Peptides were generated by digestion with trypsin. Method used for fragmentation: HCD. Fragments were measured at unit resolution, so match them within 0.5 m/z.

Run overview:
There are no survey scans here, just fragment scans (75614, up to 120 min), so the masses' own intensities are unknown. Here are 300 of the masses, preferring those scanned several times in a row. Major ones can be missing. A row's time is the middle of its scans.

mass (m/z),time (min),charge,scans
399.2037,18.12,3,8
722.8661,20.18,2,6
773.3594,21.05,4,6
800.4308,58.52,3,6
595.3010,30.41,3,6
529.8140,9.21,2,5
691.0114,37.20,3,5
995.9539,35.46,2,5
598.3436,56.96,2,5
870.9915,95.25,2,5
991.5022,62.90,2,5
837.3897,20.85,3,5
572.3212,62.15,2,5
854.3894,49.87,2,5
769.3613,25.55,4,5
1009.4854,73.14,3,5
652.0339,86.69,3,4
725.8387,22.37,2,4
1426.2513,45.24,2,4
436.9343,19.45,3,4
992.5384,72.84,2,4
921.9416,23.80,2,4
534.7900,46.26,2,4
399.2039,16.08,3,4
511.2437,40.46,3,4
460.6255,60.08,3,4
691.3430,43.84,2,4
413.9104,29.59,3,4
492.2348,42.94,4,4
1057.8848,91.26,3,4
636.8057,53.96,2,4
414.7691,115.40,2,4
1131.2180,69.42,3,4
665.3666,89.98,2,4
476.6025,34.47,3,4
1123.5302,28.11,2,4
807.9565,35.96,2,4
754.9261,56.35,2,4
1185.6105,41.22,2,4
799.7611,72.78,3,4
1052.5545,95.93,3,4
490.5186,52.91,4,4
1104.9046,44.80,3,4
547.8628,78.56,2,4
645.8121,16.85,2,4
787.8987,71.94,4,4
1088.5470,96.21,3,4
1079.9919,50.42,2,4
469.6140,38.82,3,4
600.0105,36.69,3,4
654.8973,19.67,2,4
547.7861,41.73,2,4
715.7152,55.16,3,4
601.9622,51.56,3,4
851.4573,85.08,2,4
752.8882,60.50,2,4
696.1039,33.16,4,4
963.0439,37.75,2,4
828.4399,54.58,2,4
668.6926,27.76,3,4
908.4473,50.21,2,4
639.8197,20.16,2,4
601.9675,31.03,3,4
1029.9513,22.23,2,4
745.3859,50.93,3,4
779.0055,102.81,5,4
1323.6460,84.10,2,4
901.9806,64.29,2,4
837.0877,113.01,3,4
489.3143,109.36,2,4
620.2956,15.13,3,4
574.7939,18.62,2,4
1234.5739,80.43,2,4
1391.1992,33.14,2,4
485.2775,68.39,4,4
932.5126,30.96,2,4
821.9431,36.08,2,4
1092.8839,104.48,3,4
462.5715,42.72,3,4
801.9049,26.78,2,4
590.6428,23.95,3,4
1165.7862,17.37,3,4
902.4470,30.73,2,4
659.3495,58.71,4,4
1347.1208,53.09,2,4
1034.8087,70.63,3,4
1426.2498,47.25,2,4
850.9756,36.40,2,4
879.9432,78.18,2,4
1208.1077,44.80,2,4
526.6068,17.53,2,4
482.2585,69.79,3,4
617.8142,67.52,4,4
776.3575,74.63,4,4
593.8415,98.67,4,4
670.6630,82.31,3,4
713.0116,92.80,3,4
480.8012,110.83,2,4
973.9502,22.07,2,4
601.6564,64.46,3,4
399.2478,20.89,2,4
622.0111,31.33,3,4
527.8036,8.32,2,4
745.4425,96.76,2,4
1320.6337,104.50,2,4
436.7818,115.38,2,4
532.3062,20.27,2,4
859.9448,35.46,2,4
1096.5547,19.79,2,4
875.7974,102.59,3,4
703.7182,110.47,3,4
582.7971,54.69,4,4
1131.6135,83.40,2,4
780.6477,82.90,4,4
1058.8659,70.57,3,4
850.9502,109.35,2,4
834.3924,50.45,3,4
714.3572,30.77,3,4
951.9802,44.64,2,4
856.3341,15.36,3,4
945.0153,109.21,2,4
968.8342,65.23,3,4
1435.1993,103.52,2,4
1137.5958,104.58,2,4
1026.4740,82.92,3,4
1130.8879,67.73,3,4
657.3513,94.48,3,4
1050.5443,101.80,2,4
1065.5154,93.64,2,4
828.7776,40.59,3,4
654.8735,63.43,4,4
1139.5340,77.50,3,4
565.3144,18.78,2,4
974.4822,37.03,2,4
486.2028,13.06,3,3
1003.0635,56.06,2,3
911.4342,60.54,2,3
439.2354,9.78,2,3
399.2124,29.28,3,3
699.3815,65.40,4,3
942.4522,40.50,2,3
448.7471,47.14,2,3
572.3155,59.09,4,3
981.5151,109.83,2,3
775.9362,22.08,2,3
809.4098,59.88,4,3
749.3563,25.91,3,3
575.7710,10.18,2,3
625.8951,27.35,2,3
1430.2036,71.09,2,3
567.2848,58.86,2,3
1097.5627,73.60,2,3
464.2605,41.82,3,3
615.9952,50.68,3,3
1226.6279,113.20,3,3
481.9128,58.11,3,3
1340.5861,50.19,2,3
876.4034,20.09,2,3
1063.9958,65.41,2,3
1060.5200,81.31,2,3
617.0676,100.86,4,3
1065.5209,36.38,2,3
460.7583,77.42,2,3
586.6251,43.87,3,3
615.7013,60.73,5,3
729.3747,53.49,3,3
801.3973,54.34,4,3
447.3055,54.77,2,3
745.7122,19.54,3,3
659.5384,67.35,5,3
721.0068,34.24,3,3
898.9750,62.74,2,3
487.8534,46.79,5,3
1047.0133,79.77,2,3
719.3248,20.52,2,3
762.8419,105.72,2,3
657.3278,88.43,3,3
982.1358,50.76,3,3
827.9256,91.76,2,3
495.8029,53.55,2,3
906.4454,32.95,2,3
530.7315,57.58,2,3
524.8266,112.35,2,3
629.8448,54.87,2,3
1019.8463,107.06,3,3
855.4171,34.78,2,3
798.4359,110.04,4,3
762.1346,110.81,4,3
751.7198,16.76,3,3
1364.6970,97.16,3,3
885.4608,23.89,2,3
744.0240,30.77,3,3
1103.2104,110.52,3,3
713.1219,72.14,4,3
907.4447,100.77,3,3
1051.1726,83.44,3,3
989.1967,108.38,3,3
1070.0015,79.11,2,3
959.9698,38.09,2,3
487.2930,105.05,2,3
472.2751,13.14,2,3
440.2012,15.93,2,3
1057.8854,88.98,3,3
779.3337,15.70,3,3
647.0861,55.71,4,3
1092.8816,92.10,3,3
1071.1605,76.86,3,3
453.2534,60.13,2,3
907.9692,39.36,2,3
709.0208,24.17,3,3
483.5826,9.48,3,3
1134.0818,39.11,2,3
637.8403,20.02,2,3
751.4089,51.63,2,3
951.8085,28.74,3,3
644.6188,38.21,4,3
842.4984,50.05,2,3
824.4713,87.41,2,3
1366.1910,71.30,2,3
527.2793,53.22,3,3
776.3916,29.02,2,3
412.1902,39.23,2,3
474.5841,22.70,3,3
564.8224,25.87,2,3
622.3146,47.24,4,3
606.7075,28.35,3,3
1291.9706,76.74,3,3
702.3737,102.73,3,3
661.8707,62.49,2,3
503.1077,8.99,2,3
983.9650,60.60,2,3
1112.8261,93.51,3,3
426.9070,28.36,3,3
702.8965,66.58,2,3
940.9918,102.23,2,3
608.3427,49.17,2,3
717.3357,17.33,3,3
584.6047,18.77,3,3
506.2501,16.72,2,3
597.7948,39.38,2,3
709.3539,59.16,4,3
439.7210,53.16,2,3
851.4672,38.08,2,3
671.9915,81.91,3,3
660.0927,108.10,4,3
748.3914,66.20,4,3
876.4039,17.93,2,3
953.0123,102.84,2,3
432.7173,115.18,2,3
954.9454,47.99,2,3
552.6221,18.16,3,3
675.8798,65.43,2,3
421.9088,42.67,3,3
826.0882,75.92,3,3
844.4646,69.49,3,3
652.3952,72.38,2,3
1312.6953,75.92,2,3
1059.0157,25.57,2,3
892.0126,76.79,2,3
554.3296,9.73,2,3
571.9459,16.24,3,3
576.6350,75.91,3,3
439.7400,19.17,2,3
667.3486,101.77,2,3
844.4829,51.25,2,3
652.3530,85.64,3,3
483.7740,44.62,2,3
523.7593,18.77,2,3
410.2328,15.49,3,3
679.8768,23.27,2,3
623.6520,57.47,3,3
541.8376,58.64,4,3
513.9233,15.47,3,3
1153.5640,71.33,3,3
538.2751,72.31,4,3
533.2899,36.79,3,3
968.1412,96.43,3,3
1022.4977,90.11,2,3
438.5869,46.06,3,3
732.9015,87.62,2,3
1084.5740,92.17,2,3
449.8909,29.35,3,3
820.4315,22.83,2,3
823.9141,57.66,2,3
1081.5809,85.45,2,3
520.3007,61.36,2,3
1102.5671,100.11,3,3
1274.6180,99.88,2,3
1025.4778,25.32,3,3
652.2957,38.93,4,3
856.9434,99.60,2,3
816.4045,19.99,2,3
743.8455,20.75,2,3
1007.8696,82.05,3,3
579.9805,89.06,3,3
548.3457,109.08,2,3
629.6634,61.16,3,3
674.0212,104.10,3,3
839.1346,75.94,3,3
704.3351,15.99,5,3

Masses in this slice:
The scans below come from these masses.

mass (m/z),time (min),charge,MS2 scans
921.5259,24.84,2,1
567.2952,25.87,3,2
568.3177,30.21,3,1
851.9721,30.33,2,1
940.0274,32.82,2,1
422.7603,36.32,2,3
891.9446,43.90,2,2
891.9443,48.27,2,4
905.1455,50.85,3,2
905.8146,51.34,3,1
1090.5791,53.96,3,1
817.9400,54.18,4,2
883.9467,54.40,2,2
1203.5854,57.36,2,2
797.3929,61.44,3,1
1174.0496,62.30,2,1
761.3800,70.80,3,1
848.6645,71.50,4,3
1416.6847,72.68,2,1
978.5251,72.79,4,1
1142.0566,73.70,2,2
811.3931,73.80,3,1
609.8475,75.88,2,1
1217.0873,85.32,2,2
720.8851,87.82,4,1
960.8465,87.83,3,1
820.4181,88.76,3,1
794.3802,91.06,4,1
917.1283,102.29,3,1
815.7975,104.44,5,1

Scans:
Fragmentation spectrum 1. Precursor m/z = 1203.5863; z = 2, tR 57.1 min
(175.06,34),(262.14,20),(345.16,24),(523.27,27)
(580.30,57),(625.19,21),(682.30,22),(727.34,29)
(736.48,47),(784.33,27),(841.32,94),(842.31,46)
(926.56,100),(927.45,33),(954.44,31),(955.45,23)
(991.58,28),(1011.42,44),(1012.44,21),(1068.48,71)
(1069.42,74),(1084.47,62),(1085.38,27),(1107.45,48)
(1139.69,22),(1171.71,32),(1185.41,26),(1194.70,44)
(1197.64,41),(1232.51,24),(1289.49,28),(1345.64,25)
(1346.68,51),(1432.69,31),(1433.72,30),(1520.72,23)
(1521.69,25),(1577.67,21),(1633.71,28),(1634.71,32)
Peak assignments:
175.06: y1+ +R
682.30: y5+
1084.47: y9+
1197.64: y10+ +L
262.14: b2+ +M[+15.9949]N
345.16: b3-H2O+
1194.70: precursor-H2O++
1085.38: y9+ iso1
Peptide matches:
* M[+15.9949]NTISSLETTDLPAAYHIEQR 90%

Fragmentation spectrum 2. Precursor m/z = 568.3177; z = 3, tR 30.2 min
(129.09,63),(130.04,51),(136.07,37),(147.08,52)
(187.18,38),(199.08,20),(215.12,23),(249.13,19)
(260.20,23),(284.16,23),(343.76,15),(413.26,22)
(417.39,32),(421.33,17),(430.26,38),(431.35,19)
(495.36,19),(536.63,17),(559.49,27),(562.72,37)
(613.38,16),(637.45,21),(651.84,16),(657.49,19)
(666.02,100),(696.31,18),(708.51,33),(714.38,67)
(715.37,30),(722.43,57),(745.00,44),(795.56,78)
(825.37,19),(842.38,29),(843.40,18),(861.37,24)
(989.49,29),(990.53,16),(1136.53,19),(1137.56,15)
Peak assignments:
147.08: y1+ +K
260.20: y2+ +L
430.26: y4+ +GI
284.16: y5++ +H
842.38: y7+ +QF
745.00: y12++
795.56: y13++ +T
215.12: b2+ +LT
613.38: b5+ +NRQ
861.37: b7+ +TF
1136.53: b9+ +QF
637.45: b10++ +H
666.02: b11++ +G
722.43: b12++ +I
129.09: y1-H2O+
187.18: a2+ or y3++
495.36: y8++ or b8++
696.31: b6-H2O+ or y6-H2O+
714.38: y6+ or b6+
989.49: y8+ or b8+
843.40: y7+ iso1
1137.56: b9+ iso1
Peptide matches:
* LTNRQTFQFHGILK 99%

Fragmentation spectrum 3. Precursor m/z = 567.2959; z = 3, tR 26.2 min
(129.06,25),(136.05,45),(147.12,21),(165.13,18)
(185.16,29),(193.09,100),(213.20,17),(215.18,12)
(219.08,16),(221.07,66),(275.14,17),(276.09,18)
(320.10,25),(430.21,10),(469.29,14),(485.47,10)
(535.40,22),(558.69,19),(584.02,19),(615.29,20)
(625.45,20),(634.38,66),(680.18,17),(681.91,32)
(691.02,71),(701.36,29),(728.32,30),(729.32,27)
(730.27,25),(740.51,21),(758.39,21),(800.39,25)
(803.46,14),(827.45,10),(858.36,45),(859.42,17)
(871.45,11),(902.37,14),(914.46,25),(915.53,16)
Peak assignments:
147.12: y1+ +K
275.14: y2+ +Q
701.36: y6+
800.39: y7+ +V
469.29: y8++ +H
584.02: y10++ +NN[+0.9840]
634.38: y11++ +T
691.02: y12++ +L
740.51: y13++ +V
221.07: b2+ +GY
320.10: b3+ +V
129.06: y1-H2O+
625.45: y11-H2O++
681.91: y12-H2O++
193.09: a2+
136.05: Y immonium
Peptide matches:
* GYVLTNN[+0.9840]HVINQAQK 50%
* GYVLTN[+0.9840]NHVINQAQK 45%
These differ only in where the modification sits.

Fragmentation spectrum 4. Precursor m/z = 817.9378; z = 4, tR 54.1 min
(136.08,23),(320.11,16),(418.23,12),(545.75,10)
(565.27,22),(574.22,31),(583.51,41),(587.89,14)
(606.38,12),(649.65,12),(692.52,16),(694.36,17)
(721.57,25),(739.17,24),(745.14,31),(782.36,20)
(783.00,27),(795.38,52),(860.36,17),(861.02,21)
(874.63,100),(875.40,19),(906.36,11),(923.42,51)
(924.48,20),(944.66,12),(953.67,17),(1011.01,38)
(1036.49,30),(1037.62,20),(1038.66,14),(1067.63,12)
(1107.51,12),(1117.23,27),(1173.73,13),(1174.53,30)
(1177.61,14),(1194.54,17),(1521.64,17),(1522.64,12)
Peak assignments:
418.23: y4+
565.27: y5+ +F
795.38: y7+ +TE
923.42: y8+ +Q
1036.49: y9+ +L
1107.51: y10+ +A
1194.54: y11+ +S
1521.64: y14+ +PTE
136.08: b2++ +IR
874.63: b16++
583.51: b16+++
649.65: b18+++ +PT
692.52: b19+++ +E
721.57: b20+++ +S
1117.23: b21++ +A
745.14: b21+++
1173.73: b22++ +L
906.36: y8-NH3+
1177.61: y11-NH3+
694.36: y6+ or b6-NH3+
782.36: b14++ or y22+++
1037.62: y9+ iso1
1522.64: y14+ iso1
Peptide matches:
* IREQIARGELKPGDALPTESALQTEFGVSR 99%

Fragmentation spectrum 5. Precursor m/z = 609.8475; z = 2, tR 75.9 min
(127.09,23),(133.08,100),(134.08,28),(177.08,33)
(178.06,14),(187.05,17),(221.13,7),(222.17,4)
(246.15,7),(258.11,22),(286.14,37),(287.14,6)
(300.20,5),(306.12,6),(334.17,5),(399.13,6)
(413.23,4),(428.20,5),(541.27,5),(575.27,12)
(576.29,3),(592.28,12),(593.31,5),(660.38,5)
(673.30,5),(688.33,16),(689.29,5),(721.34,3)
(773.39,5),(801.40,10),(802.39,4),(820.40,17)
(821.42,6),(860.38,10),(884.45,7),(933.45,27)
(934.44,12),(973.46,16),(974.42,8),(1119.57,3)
Peak assignments:
133.08: y2+ +GG
246.15: y3+ +L
673.30: y7+
820.40: y8+ +F
933.45: y9+ +I
1119.57: y10+ +W
286.14: b2+ +VW
399.13: b3+ +I
860.38: b7+
973.46: b8+ +I
258.11: a2+
821.42: y8+ iso1
934.44: y9+ iso1
974.42: b8+ iso1
Peptide matches:
* VWIFKGEILGG 99%

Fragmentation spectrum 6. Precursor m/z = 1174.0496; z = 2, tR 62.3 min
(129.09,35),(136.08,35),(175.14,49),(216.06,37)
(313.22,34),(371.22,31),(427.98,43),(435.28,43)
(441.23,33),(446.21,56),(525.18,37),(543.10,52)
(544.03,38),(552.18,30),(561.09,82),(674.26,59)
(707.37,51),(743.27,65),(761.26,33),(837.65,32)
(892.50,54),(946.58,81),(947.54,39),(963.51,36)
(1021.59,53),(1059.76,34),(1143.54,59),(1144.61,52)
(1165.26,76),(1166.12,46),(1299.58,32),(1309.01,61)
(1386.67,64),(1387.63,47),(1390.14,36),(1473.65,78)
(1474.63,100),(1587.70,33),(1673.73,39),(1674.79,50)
Peak assignments:
175.14: y1+ +R
435.28: y3+ +FI
707.37: y6+ +GSK
892.50: y8+ +GQ
1021.59: y9+ +E
1299.58: y11+ +YD
1386.67: y12+ +S
1473.65: y13+ +S
1673.73: y15+ +SL
837.65: y15++
446.21: b4+
561.09: b5+ +D
674.26: b6+ +L
761.26: b7+ +S
543.10: b5-H2O+
743.27: b7-H2O+
1165.26: precursor-H2O++
136.08: Y immonium
1387.63: y12+ iso1
1674.79: y15+ iso1
Peptide matches:
* [+42.0106]-STNTDLSLSSYDEGQGSKFIR 90%

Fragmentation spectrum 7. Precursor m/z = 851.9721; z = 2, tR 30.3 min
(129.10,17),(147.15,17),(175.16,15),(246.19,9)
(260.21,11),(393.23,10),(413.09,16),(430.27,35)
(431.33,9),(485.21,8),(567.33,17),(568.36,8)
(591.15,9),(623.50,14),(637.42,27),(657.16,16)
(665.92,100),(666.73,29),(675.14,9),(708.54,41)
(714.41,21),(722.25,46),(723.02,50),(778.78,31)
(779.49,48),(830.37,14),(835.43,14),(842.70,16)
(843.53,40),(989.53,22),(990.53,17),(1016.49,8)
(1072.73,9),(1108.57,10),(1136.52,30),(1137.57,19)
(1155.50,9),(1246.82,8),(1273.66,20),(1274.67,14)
The same neutral mass as scan 2, at another charge and at about the same time. Shared peaks include scan 2's b9+, b10++, b11++, b12++, y1+, y2+ and y4+.
Peak assignments:
147.15: y1+ +K
260.21: y2+ +L
430.27: y4+ +GI
567.33: y5+ +H
485.21: b4+
1136.52: b9+
1273.66: b10+ +H
637.42: b10++
665.92: b11++ +G
722.25: b12++ +I
778.78: b13++ +L
129.10: y1-H2O+
1108.57: a9+
714.41: b6+ or y6+
989.53: y8+ or b8+
431.33: y4+ iso1
568.36: y5+ iso1
1137.57: b9+ iso1
1274.67: b10+ iso1
Peptide matches:
* LTNRQTFQFHGILK 99%

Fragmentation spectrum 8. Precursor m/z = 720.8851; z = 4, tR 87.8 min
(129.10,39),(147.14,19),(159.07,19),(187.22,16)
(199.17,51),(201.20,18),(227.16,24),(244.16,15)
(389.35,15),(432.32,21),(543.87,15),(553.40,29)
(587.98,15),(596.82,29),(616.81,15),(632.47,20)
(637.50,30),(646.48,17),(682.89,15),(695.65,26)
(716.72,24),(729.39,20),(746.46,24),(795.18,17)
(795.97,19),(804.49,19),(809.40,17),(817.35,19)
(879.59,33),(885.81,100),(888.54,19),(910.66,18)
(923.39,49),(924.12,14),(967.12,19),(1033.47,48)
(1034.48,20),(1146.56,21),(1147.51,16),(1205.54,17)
Peak assignments:
147.14: y1+ +K
389.35: y3+ +LE
817.35: y7+
1033.47: y9+ +SE
1146.56: y10+ +I
888.54: y16++
885.81: y23+++
923.39: y24+++ +L
227.16: b2+ +IL
432.32: b7++
553.40: b9++ +LE
596.82: b10++ +S
646.48: b11++ +V
616.81: b16+++
129.10: y1-H2O+
199.17: a2+
695.65: y12++ or b12++
879.59: y16-H2O++ or y23-H2O+++
716.72: precursor-H2O++++
1034.48: y9+ iso1
1147.51: y10+ iso1
Peptide matches:
* ILDDLRHLESVVTN[+0.9840]KISEIEADLEK 85%

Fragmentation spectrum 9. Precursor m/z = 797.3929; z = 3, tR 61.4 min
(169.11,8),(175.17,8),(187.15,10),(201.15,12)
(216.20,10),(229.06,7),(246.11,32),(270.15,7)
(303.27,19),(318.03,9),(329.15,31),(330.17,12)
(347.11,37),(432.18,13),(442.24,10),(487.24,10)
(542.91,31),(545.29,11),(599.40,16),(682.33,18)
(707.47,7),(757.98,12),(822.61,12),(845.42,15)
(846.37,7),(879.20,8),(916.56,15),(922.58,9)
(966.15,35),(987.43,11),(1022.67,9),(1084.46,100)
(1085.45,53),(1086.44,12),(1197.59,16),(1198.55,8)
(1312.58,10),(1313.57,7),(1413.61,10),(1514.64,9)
Against scan 1, the neutral mass is about 16.00 Da lighter. Recurring here: scan 1's y1+, y5+, y9+ and y10+. Shifted by that mass: that scan's b2+ to 246.11.
Peak assignments:
175.17: y1+ +R
303.27: y2+ +Q
432.18: y3+ +E
545.29: y4+ +I
682.33: y5+ +H
845.42: y6+ +Y
916.56: y7+ +A
987.43: y8+ +A
1084.46: y9+ +P
542.91: y9++
1197.59: y10+ +L
599.40: y10++
1312.58: y11+ +D
1413.61: y12+ +T
707.47: y12++
1514.64: y13+ +T
757.98: y13++
822.61: y14++ +E
879.20: y15++ +L
922.58: y16++ +S
966.15: y17++ +S
1022.67: y18++ +I
246.11: b2+ +MN
347.11: b3+ +T
229.06: b2-NH3+
329.15: b3-H2O+
442.24: b4-H2O+
846.37: y6+ iso1
1085.45: y9+ iso1
1198.55: y10+ iso1
1313.57: y11+ iso1
Peptide matches:
* MNTISSLETTDLPAAYHIEQR 99%

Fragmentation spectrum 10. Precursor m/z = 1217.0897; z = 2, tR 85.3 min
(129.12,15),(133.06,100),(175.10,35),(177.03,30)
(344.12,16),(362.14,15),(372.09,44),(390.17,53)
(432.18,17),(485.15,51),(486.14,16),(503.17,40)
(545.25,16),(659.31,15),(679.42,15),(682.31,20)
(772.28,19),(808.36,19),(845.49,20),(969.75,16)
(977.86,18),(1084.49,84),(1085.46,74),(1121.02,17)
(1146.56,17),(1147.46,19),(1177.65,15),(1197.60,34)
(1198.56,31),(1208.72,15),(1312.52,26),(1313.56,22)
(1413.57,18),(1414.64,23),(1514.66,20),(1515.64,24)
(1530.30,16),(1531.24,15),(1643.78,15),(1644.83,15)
Relative to scan 9, this peptide measures about 43.01 Da heavier. Shared peaks include scan 9's y4+, y5+, y6+, y9+, y10+, y11+, y12+ and y13+. Moved by the same mass: scan 9's b3+ to 390.17.
Peak assignments:
175.10: y1+ +R
432.18: y3+ +EQ
545.25: y4+ +I
682.31: y5+ +H
845.49: y6+ +Y
1084.49: y9+ +PAA
1197.60: y10+ +L
1312.52: y11+ +D
1413.57: y12+ +T
1514.66: y13+ +T
1643.78: y14+ +E
390.17: b3+ +[+43.0058]-MNT
503.17: b4+ +I
372.09: b3-H2O+
485.15: b4-H2O+
659.31: b6-H2O+
772.28: b7-H2O+
362.14: a3+
1121.02: y20-H2O++ or b20-H2O++
1198.56: y10+ iso1
1313.56: y11+ iso1
1644.83: y14+ iso1
Peptide matches:
* [+43.0058]-MNTISSLETTDLPAAYHIEQR 90%

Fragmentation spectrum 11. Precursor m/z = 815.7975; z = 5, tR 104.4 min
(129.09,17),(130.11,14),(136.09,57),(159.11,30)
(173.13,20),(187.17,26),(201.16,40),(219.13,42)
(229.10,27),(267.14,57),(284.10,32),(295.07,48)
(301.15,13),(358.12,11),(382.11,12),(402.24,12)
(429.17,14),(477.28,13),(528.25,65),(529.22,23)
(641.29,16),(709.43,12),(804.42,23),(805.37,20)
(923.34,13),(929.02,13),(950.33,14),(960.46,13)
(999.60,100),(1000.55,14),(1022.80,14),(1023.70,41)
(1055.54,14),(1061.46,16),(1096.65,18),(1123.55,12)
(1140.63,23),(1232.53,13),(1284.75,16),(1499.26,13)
Peak assignments:
284.10: y2+ +HK
528.25: y4+ +PF
641.29: y5+ +L
804.42: y6+ +Y
960.46: y8+ +GV
923.34: y24+++
999.60: y26+++ +PM
295.07: b2+ +YM
709.43: b6+
129.09: y1-H2O+
477.28: b4-H2O+
267.14: a2+ or y2-NH3+
1022.80: y27+++ or y18-H2O++
136.09: Y immonium
159.11: W immonium
529.22: y4+ iso1
Peptide matches:
* YMLSLTWNAPMEAFTEKDQFFHGVGVDGVYLPFHK 90%

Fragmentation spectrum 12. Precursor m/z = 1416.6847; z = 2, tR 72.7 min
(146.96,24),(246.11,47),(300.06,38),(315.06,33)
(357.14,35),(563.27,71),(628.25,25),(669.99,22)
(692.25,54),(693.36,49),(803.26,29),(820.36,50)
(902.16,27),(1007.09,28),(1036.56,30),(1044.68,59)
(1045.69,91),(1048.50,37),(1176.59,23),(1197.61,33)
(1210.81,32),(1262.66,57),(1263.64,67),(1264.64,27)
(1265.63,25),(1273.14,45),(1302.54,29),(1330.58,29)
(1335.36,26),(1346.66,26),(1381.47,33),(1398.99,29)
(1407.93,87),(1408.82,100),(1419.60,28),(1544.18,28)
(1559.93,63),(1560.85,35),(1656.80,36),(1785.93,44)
Peak assignments:
146.96: y1+ +K
246.11: y2+ +V
563.27: y5+ +GME
692.25: y6+ +E
820.36: y7+ +Q
1176.59: y10+ +ENL
1210.81: y21++
1381.47: y24++ +VIE
1302.54: b12+
1656.80: b15+ +QLL
1785.93: b16+ +E
1007.09: b18++ +NL
357.14: y3-H2O+
803.26: a8+ or y7-NH3+
1407.93: precursor-H2O++
Peptide matches:
* AVIESEN[+0.9840]SAERDQLLENLQEGMEVK 90%

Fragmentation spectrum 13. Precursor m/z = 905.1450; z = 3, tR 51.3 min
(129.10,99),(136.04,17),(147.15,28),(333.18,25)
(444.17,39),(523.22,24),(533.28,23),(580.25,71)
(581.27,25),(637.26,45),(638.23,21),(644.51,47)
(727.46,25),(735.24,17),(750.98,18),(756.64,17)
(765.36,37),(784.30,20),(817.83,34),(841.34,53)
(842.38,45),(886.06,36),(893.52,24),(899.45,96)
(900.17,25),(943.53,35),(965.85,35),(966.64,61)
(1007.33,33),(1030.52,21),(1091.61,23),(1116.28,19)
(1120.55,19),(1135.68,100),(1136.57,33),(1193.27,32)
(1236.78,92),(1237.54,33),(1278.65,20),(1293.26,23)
Peak assignments:
147.15: y1+ +K
333.18: y3+ +SV
533.28: y5+ +SI
943.53: y9+
1030.52: y10+ +S
900.17: y16++
1135.68: y21++
1193.27: y22++ +N[+0.9840]
1236.78: y23++ +S
1293.26: y24++ +I
444.17: b4+
886.06: b16++
129.10: y1-H2O+
899.45: precursor-H2O+++
Peptide matches:
* KISN[+0.9840]GEGVERVFQTHSPVVDSISVK 90%

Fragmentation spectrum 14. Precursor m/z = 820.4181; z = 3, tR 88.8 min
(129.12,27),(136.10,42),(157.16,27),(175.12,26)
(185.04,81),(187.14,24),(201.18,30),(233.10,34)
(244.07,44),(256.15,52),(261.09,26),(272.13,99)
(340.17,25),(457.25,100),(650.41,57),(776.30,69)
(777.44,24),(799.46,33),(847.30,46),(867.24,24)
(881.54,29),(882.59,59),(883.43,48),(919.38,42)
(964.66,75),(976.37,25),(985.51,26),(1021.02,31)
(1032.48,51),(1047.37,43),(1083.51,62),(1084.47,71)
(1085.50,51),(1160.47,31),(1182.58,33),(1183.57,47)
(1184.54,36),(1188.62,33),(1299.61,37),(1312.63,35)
Peak assignments:
175.12: y1+ +R
457.25: y4+ +PQG
776.30: y7+ +GFD
847.30: y8+ +A
976.37: y9+ +E
1047.37: y10+ +A
1160.47: y11+ +I
799.46: b7+
985.51: b9+ +SV
1299.61: b12+ +ANE
650.41: b12++
157.16: y1-H2O+
777.44: y7+ iso1
Peptide matches:
* AVVREMISVANEIAEAGFDPQGR 90%

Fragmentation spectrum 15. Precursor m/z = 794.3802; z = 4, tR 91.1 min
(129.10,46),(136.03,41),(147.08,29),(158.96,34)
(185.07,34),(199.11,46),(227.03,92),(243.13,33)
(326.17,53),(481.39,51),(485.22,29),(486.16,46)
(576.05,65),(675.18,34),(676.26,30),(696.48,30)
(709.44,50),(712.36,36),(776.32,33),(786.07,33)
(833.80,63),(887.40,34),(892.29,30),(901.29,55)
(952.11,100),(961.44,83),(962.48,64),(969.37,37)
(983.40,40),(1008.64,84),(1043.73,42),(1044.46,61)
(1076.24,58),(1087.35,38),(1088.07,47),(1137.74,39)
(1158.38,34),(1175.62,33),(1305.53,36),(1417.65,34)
Peak assignments:
147.08: y1+ +K
1044.46: y10+
1076.24: y20++
1008.64: b17++
129.10: y1-H2O+
485.22: y4-NH3+
1158.38: y11+ or y21++
136.03: Y immonium
Peptide matches:
* LFDKLLEYMPLPPEEAENGENAGNEEPK via the M+1 peak 55%

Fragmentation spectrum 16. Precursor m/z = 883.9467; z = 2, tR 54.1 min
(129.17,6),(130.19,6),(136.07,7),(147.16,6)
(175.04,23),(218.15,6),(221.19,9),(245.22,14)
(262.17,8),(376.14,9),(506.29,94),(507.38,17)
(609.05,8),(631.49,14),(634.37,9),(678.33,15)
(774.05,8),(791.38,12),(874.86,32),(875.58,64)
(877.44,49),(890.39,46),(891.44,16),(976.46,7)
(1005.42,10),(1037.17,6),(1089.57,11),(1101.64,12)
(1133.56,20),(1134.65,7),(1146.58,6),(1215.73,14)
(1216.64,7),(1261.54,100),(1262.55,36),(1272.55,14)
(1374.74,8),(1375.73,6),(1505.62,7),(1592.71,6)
Peak assignments:
175.04: y1+ +R
262.17: y2+ +S
506.29: y4+ +LM
678.33: y6+ +GD
791.38: y7+ +L
890.39: y8+ +V
1005.42: y9+ +D
1133.56: y10+ +Q
774.05: y14++
221.19: b2+ +YG
634.37: b6+
877.44: b8+ +QD
976.46: b9+ +V
1089.57: b10+ +L
1146.58: b11+ +G
1261.54: b12+ +D
631.49: b12++
1374.74: b13+ +L
1505.62: b14+ +M
1592.71: b15+ +S
245.22: y2-NH3+
376.14: y3-NH3+
1272.55: y11-NH3+
874.86: precursor-H2O++
507.38: y4+ iso1
891.44: y8+ iso1
1134.65: y10+ iso1
1262.55: b12+ iso1
1375.73: b13+ iso1
Peptide matches:
* YGASVRQDVLGDLMSR 99%

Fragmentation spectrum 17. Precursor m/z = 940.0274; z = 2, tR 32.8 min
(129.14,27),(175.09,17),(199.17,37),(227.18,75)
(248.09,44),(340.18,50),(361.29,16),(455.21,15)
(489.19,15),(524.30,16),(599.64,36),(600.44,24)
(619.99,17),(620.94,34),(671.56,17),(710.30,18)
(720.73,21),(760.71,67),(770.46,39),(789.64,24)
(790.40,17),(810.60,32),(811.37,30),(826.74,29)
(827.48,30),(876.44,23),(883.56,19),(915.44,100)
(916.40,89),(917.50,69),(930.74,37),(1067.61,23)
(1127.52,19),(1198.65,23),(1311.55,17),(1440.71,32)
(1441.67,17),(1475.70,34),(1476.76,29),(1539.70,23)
Peak assignments:
248.09: y2+ +TK
361.29: y3+ +L
524.30: y4+ +Y
710.30: y6+ +GE
811.37: y7+ +T
1067.61: y9+ +KK
1311.55: y11+ +DE
1440.71: y12+ +E
720.73: y12++
1539.70: y13+ +V
770.46: y13++
883.56: y15++ +LI
227.18: b2+ +LL
340.18: b3+ +I
129.14: y1-H2O+
199.17: a2+
1198.65: a11+
930.74: precursor-H2O++
1441.67: y12+ iso1
Peptide matches:
* LLIVEDEKKTGEYLTK 75%
* ILIVEDEKKTGEYLTK 25%
I/L variants: identical fragment masses.

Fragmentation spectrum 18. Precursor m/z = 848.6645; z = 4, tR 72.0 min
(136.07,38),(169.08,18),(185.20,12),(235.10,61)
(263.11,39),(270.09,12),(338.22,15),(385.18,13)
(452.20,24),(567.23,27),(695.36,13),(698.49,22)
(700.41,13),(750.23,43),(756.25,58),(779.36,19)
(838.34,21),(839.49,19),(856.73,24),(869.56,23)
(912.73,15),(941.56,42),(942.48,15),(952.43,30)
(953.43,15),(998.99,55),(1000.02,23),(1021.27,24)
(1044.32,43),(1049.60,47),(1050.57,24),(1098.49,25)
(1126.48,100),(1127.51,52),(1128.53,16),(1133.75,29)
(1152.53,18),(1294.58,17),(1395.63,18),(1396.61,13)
Peak assignments:
338.22: y2+ +YR
452.20: y3+ +N
567.23: y4+ +N[+0.9840]
695.36: y5+ +K
952.43: y7+ +AW
1152.53: y9+ +TV
869.56: y15++
912.73: y16++ +S
941.56: y17++ +G
1049.60: y19++ +TD
1133.75: y21++ +PA
263.11: b2+ +YV
1126.48: b10+
1294.58: b12+ +PA
856.73: b17++
235.10: a2+
1098.49: a10+
698.49: b13++ or y11++
756.25: y21+++ or b14++
998.99: y18++ or b20++
1395.63: y11+ or b13+
136.07: Y immonium
953.43: y7+ iso1
1127.51: b10+ iso1
Peptide matches:
* YVLTGRYDSAPATDGSGTALGWTVAWKN[+0.9840]NYR 80%
* YVLTGRYDSAPATDGSGTALGWTVAWKNN[+0.9840]YR 20%
These differ only in where the modification sits.

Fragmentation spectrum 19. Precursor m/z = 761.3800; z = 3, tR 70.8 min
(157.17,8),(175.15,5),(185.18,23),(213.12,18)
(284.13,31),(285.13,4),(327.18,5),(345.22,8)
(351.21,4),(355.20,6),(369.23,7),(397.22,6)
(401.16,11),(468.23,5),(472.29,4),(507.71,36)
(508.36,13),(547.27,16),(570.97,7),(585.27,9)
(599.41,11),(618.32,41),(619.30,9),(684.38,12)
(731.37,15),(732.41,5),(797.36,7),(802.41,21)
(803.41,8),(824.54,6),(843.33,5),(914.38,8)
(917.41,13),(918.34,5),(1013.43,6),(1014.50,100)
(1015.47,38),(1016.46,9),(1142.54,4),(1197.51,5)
Peak assignments:
175.15: y1+ +R
345.22: y3+ +VA
547.27: y5+ +SD
618.32: y6+ +A
731.37: y7+ +I
802.41: y8+ +A
917.41: y9+ +D
1014.50: y10+ +P
507.71: y10++
1142.54: y12+ +GA
185.18: b2+ +LA
284.13: b3+ +V
355.20: b4+ +A
585.27: b6+ +DD
684.38: b7+ +V
797.36: b8+ +I
570.97: b11++ +DNN
1197.51: b12+ +G
599.41: b12++
157.17: a2+ or y1-H2O+
619.30: y6+ iso1
732.41: y7+ iso1
803.41: y8+ iso1
918.34: y9+ iso1
1015.47: y10+ iso1
Peptide matches:
* LAVADDVIDNNGAPDAIASDVAR 99%

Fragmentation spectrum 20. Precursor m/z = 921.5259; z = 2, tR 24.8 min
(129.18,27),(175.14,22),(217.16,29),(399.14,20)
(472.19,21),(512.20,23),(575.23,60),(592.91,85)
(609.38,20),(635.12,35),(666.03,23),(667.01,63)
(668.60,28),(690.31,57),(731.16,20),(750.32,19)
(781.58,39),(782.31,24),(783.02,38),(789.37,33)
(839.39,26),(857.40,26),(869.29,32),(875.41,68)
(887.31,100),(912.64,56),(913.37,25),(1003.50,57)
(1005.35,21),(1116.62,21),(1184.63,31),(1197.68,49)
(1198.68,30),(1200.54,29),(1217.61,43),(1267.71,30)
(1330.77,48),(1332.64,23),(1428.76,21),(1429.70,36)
Peak assignments:
175.14: y1+ +R
575.23: y5+
690.31: y6+ +N[+0.9840]
875.41: y8+ +GK
1003.50: y9+ +K
1116.62: y10+ +I
1217.61: y11+ +T
609.38: y11++
1330.77: y12+ +I
666.03: y12++
1429.70: y13+ +V
512.20: b5+
839.39: b8+ +ITI
1267.71: b12+
857.40: y8-H2O+
1200.54: y11-NH3+
912.64: precursor-H2O++
913.37: precursor-NH3++
Peptide matches:
* INGQVITIKGKN[+0.9840]GELTR 98%

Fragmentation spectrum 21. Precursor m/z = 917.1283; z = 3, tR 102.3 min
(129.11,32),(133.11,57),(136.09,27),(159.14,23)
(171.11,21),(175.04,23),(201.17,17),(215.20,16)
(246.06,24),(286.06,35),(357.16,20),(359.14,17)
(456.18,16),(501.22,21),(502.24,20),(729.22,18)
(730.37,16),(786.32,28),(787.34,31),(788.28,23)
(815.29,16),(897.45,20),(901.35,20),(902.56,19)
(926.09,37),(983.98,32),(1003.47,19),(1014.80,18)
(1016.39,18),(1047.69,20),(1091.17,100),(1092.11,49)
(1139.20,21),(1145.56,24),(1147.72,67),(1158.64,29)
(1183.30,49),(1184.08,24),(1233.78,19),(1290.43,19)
Peak assignments:
175.04: y1+ +R
815.29: y7+
1016.39: y9+ +SN
897.45: y15++
926.09: y16++ +G
1047.69: y18++ +QN[+0.9840]
1091.17: y19++ +S
1147.72: y20++ +I
1183.30: y21++ +A
1290.43: y23++ +DV
171.11: b2+ +GL
286.06: b3+ +D
456.18: b5+ +VA
357.16: a4+
136.09: Y immonium
Peptide matches:
* GLDVAISQN[+0.9840]GFFRLVDSNGSVFYSR 80%
* GLDVAISQ[+0.9840]NGFFRLVDSNGSVFYSR 5%
These differ only in where the modification sits.

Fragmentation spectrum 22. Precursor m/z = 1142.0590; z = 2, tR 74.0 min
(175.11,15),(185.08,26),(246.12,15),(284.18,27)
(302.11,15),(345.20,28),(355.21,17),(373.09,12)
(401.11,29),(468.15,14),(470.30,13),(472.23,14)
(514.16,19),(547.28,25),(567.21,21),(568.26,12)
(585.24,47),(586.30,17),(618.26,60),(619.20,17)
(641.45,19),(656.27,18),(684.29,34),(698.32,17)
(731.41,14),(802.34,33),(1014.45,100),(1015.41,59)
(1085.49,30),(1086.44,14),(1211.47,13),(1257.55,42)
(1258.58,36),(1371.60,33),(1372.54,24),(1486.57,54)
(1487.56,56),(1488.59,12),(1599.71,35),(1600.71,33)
Compared with scan 19, the neutral mass is about 0.99 Da heavier. Shared peaks include that scan's b7+, y1+, y3+, y5+, y6+, y7+, y8+ and y10+.
Peak assignments:
175.11: y1+ +R
246.12: y2+ +A
345.20: y3+ +V
547.28: y5+ +SD
618.26: y6+ +A
731.41: y7+ +I
802.34: y8+ +A
1014.45: y10+ +PD
1085.49: y11+ +A
1257.55: y13+ +N[+0.9840]G
1371.60: y14+ +N
1486.57: y15+ +D
1599.71: y16+ +I
185.08: b2+ +LA
284.18: b3+ +V
355.21: b4+ +A
470.30: b5+ +D
585.24: b6+ +D
684.29: b7+ +V
567.21: b6-H2O+
656.27: a7+
586.30: b6+ iso1
619.20: y6+ iso1
1015.41: y10+ iso1
1086.44: y11+ iso1
1258.58: y13+ iso1
1372.54: y14+ iso1
1487.56: y15+ iso1
1600.71: y16+ iso1
Peptide matches:
* LAVADDVIDNN[+0.9840]GAPDAIASDVAR 70%
* LAVADDVIDN[+0.9840]NGAPDAIASDVAR 10%
These differ only in where the modification sits.

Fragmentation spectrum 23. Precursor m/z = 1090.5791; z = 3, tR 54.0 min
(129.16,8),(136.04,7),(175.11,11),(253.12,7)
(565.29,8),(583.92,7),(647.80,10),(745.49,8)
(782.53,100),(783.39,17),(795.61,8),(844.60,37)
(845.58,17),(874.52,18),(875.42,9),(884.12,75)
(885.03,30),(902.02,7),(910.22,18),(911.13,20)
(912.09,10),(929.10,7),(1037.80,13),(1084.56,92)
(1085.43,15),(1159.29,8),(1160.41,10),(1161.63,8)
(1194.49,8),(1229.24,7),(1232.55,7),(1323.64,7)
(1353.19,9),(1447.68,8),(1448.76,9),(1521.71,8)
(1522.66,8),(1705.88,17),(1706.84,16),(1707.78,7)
Peak assignments:
175.11: y1+ +R
565.29: y5+
1194.49: y11+
1323.64: y12+ +E
1521.71: y14+ +PT
1705.88: y16+ +AL
911.13: y17++ +D
136.04: b2++ +IR
583.92: b10++
647.80: b11++ +K
1448.76: b13+ +PG
874.52: b16++ +DAL
1037.80: b19++ +PTE
1353.19: b25++
844.60: y16-H2O++
253.12: b2-NH3+
782.53: b14++ or y22+++
795.61: y23-H2O+++ or y7+
1084.56: precursor-H2O+++
1522.66: y14+ iso1
1706.84: y16+ iso1
Peptide matches:
* IREQIARGELKPGDALPTESALQTEFGVSR via the M+1 peak 90%

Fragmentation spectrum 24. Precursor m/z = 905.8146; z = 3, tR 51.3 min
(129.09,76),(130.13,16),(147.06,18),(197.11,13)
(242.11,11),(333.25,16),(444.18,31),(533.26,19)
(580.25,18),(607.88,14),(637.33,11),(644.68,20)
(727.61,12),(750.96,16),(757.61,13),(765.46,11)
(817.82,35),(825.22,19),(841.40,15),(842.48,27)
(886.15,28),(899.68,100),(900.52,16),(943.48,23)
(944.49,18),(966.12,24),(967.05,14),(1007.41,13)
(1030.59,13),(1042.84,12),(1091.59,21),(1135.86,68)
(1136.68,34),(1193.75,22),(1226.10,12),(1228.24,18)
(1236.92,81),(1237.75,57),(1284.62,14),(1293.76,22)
Peak assignments:
147.06: y1+ +K
333.25: y3+ +SV
533.26: y5+ +SI
943.48: y9+
1030.59: y10+ +S
1042.84: y19++
1135.86: y21++ +GE
757.61: y21+++
1236.92: y23++ +SN[+0.9840]
242.11: b2+ +KI
444.18: b4+ +SN[+0.9840]
842.48: b15++
886.15: b16++ +S
129.09: y1-H2O+
1226.10: b23-NH3++ or b23-H2O++
944.49: y9+ iso1
Peptide matches:
* KISN[+0.9840]GEGVERVFQTHSPVVDSISVK via the M+2 peak 85%

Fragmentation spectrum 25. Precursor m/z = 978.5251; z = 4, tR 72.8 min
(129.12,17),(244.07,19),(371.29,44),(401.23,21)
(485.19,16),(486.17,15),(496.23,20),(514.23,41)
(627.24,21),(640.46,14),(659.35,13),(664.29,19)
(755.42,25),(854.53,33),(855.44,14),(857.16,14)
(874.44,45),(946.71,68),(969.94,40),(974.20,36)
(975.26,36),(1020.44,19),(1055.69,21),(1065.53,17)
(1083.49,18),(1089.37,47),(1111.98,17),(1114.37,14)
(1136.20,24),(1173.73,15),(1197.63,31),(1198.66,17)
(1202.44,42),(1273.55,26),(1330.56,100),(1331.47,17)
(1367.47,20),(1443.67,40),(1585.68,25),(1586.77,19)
Peak assignments:
244.07: y2+ +PK
485.19: y5+ +PGS
854.53: y9+
874.44: y17++
659.35: y19+++ +TQ
1367.47: y27++
1111.98: y33+++
1173.73: y35+++ +IA
1065.53: b10+
1083.49: b21++
1197.63: b23++ +LD
129.12: y1-H2O+
974.20: precursor-H2O++++
855.44: y9+ iso1
Peptide matches:
* KHQIAAVGLFLGDGDSVKVTQLDEELGHVGLAQPGSPK 90%

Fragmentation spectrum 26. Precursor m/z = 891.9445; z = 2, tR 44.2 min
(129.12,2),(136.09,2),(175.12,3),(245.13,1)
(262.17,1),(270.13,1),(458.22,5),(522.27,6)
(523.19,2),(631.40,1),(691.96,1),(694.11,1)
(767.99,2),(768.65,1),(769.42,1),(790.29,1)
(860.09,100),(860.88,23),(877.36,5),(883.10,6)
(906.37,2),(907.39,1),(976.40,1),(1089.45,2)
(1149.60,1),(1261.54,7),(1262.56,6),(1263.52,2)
Relative to scan 16, the neutral mass is about 16.00 Da heavier. Recurring here: scan 16's b8+, b9+, b12+, y1+ and y2+. Shifted by that mass: scan 16's y4+ to 522.27, y8+ to 906.37.
Peak assignments:
175.12: y1+ +R
262.17: y2+ +S
522.27: y4+ +LM[+15.9949]
906.37: y8+
877.36: b8+
976.40: b9+ +V
1261.54: b12+ +LGD
860.09: b8-NH3+
883.10: precursor-H2O++
523.19: y4+ iso1
907.39: y8+ iso1
1262.56: b12+ iso1
Peptide matches:
* YGASVRQDVLGDLM[+15.9949]SR 90%

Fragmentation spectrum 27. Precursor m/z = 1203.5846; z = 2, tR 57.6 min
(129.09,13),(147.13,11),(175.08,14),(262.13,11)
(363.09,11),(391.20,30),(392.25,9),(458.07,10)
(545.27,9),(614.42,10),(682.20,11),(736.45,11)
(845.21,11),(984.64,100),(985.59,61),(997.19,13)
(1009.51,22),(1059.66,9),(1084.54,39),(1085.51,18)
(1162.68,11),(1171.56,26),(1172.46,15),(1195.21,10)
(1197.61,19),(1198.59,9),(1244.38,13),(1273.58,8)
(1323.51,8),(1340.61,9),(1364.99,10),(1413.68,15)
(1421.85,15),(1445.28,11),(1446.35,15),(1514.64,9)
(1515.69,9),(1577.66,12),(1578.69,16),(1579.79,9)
The same precursor as scan 1. The peaks in common include scan 1's b2+, y1+, y5+, y9+ and y10+.
Peak assignments:
175.08: y1+ +R
545.27: y4+ +IEQ
682.20: y5+ +H
1084.54: y9+
1197.61: y10+ +L
1413.68: y12+ +TD
1514.64: y13+ +T
262.13: b2+ +M[+15.9949]N
363.09: b3+ +T
458.07: b4-H2O+
1085.51: y9+ iso1
1198.59: y10+ iso1
1515.69: y13+ iso1
Peptide matches:
* M[+15.9949]NTISSLETTDLPAAYHIEQR 99%

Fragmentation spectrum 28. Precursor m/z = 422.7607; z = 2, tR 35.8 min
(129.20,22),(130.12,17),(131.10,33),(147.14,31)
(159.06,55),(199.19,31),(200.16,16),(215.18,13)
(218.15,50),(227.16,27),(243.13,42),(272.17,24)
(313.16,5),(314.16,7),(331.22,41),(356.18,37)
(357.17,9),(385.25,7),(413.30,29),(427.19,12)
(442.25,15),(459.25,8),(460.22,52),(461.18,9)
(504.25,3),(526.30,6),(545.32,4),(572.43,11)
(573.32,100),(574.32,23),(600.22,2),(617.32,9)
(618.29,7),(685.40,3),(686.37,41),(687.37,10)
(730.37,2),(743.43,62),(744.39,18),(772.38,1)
Peak assignments:
147.14: y1+ +K
218.15: y2+ +A
331.22: y3+ +I
460.22: y4+ +E
573.32: y5+ +L
686.37: y6+ +L
743.43: y7+ +G
159.06: b2+ +TG
272.17: b3+ +L
385.25: b4+ +L
313.16: y3-H2O+
314.16: y3-NH3+
442.25: y4-H2O+
131.10: a2+
461.18: y4+ iso1
574.32: y5+ iso1
687.37: y6+ iso1
744.39: y7+ iso1
Peptide matches:
* TGLLEIAK 99%

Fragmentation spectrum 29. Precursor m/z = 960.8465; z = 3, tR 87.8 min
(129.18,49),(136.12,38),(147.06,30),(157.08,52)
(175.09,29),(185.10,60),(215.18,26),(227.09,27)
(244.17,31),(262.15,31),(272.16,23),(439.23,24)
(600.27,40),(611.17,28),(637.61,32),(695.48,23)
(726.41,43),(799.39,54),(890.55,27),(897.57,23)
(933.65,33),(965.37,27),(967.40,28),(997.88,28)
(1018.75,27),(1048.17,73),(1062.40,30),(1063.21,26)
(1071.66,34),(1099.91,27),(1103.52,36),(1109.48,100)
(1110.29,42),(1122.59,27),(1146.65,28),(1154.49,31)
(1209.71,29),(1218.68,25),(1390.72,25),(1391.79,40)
Peak assignments:
147.06: y1+ +K
244.17: y2+ +P
1103.52: y10+
1122.59: y19++
129.18: y1-H2O+
227.09: y2-NH3+
272.16: a3+
Peptide matches:
* GELHLSVLIENMRREGFELAVSRPK 25%
* ILDDLRHLESVVTNKISEIEADLEK via the M+1 peak 10%
* ILDDLRHLESVVTN[+0.9840]KISEIEADLEK 10%

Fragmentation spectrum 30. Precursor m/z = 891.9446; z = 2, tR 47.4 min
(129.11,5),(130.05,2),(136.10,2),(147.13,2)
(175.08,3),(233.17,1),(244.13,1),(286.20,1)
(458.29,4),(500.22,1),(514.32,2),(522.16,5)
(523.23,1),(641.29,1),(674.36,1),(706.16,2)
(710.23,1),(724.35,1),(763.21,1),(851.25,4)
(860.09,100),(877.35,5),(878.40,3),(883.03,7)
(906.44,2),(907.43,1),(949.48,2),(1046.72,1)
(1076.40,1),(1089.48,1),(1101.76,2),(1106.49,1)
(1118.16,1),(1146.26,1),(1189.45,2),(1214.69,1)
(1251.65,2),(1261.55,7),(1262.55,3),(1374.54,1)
Same precursor as scan 26, but 3 min later. Recurring here: scan 26's b8+, b12+, y1+, y4+ and y8+.
Peak assignments:
175.08: y1+ +R
522.16: y4+ +LM[+15.9949]S
906.44: y8+
877.35: b8+
1089.48: b10+ +VL
1261.55: b12+ +GD
883.03: precursor-H2O++
523.23: y4+ iso1
878.40: b8+ iso1
907.43: y8+ iso1
1262.55: b12+ iso1
Peptide matches:
* YGASVRQDVLGDLM[+15.9949]SR 90%

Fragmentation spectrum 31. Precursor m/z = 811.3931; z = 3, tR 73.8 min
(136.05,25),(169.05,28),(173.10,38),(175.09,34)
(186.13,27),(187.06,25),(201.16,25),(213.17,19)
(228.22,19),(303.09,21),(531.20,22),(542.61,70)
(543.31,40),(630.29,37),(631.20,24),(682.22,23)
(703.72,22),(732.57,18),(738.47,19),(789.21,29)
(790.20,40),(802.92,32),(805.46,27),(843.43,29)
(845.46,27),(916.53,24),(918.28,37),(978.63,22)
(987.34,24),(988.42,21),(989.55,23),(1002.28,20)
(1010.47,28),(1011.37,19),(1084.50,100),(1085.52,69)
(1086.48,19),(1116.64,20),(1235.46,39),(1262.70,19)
Compared with scan 9, this peptide measures about 42.00 Da heavier. Shared peaks include that scan's y1+, y2+, y5+, y6+, y7+, y8+ and y9+.
Peak assignments:
175.09: y1+ +R
303.09: y2+ +Q
682.22: y5+ +HIE
845.46: y6+ +Y
916.53: y7+ +A
987.34: y8+ +A
1084.50: y9+ +P
789.21: b7+
918.28: b8+ +E
1235.46: b11+ +TTD
1002.28: b9-NH3+
542.61: y9++ or y14-H2O+++
805.46: precursor-H2O+++
136.05: Y immonium
1085.52: y9+ iso1
Peptide matches:
* [+42.0106]-MNTISSLETTDLPAAYHIEQR 90%

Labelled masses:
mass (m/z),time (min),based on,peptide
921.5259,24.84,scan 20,INGQVITIKGKN[+0.9840]GELTR
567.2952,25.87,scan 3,GYVLTNN[+0.9840]HVINQAQK (site uncertain)
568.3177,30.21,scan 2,LTNRQTFQFHGILK
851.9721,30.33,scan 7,LTNRQTFQFHGILK
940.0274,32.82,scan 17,LLIVEDEKKTGEYLTK (I or L uncertain)
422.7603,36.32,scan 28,TGLLEIAK
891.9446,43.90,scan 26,YGASVRQDVLGDLM[+15.9949]SR
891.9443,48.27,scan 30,YGASVRQDVLGDLM[+15.9949]SR
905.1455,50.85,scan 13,KISN[+0.9840]GEGVERVFQTHSPVVDSISVK
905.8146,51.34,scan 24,KISN[+0.9840]GEGVERVFQTHSPVVDSISVK via the M+2 peak
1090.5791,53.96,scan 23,IREQIARGELKPGDALPTESALQTEFGVSR via the M+1 peak
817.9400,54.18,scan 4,IREQIARGELKPGDALPTESALQTEFGVSR
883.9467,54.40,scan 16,YGASVRQDVLGDLMSR
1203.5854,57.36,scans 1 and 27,M[+15.9949]NTISSLETTDLPAAYHIEQR
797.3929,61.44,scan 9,MNTISSLETTDLPAAYHIEQR
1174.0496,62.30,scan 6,[+42.0106]-STNTDLSLSSYDEGQGSKFIR
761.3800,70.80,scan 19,LAVADDVIDNNGAPDAIASDVAR
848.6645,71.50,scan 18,YVLTGRYDSAPATDGSGTALGWTVAWKN[+0.9840]NYR (site uncertain)
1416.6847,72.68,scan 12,AVIESEN[+0.9840]SAERDQLLENLQEGMEVK
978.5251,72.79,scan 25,KHQIAAVGLFLGDGDSVKVTQLDEELGHVGLAQPGSPK
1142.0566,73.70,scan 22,LAVADDVIDNN[+0.9840]GAPDAIASDVAR (uncertain)
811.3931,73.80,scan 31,[+42.0106]-MNTISSLETTDLPAAYHIEQR
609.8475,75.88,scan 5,VWIFKGEILGG
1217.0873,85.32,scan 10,[+43.0058]-MNTISSLETTDLPAAYHIEQR
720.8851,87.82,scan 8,ILDDLRHLESVVTN[+0.9840]KISEIEADLEK
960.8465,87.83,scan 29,GELHLSVLIENMRREGFELAVSRPK (only a guess)
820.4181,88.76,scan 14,AVVREMISVANEIAEAGFDPQGR
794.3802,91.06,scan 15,LFDKLLEYMPLPPEEAENGENAGNEEPK via the M+1 peak (uncertain)
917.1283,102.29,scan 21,GLDVAISQN[+0.9840]GFFRLVDSNGSVFYSR (site uncertain)
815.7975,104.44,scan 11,YMLSLTWNAPMEAFTEKDQFFHGVGVDGVYLPFHK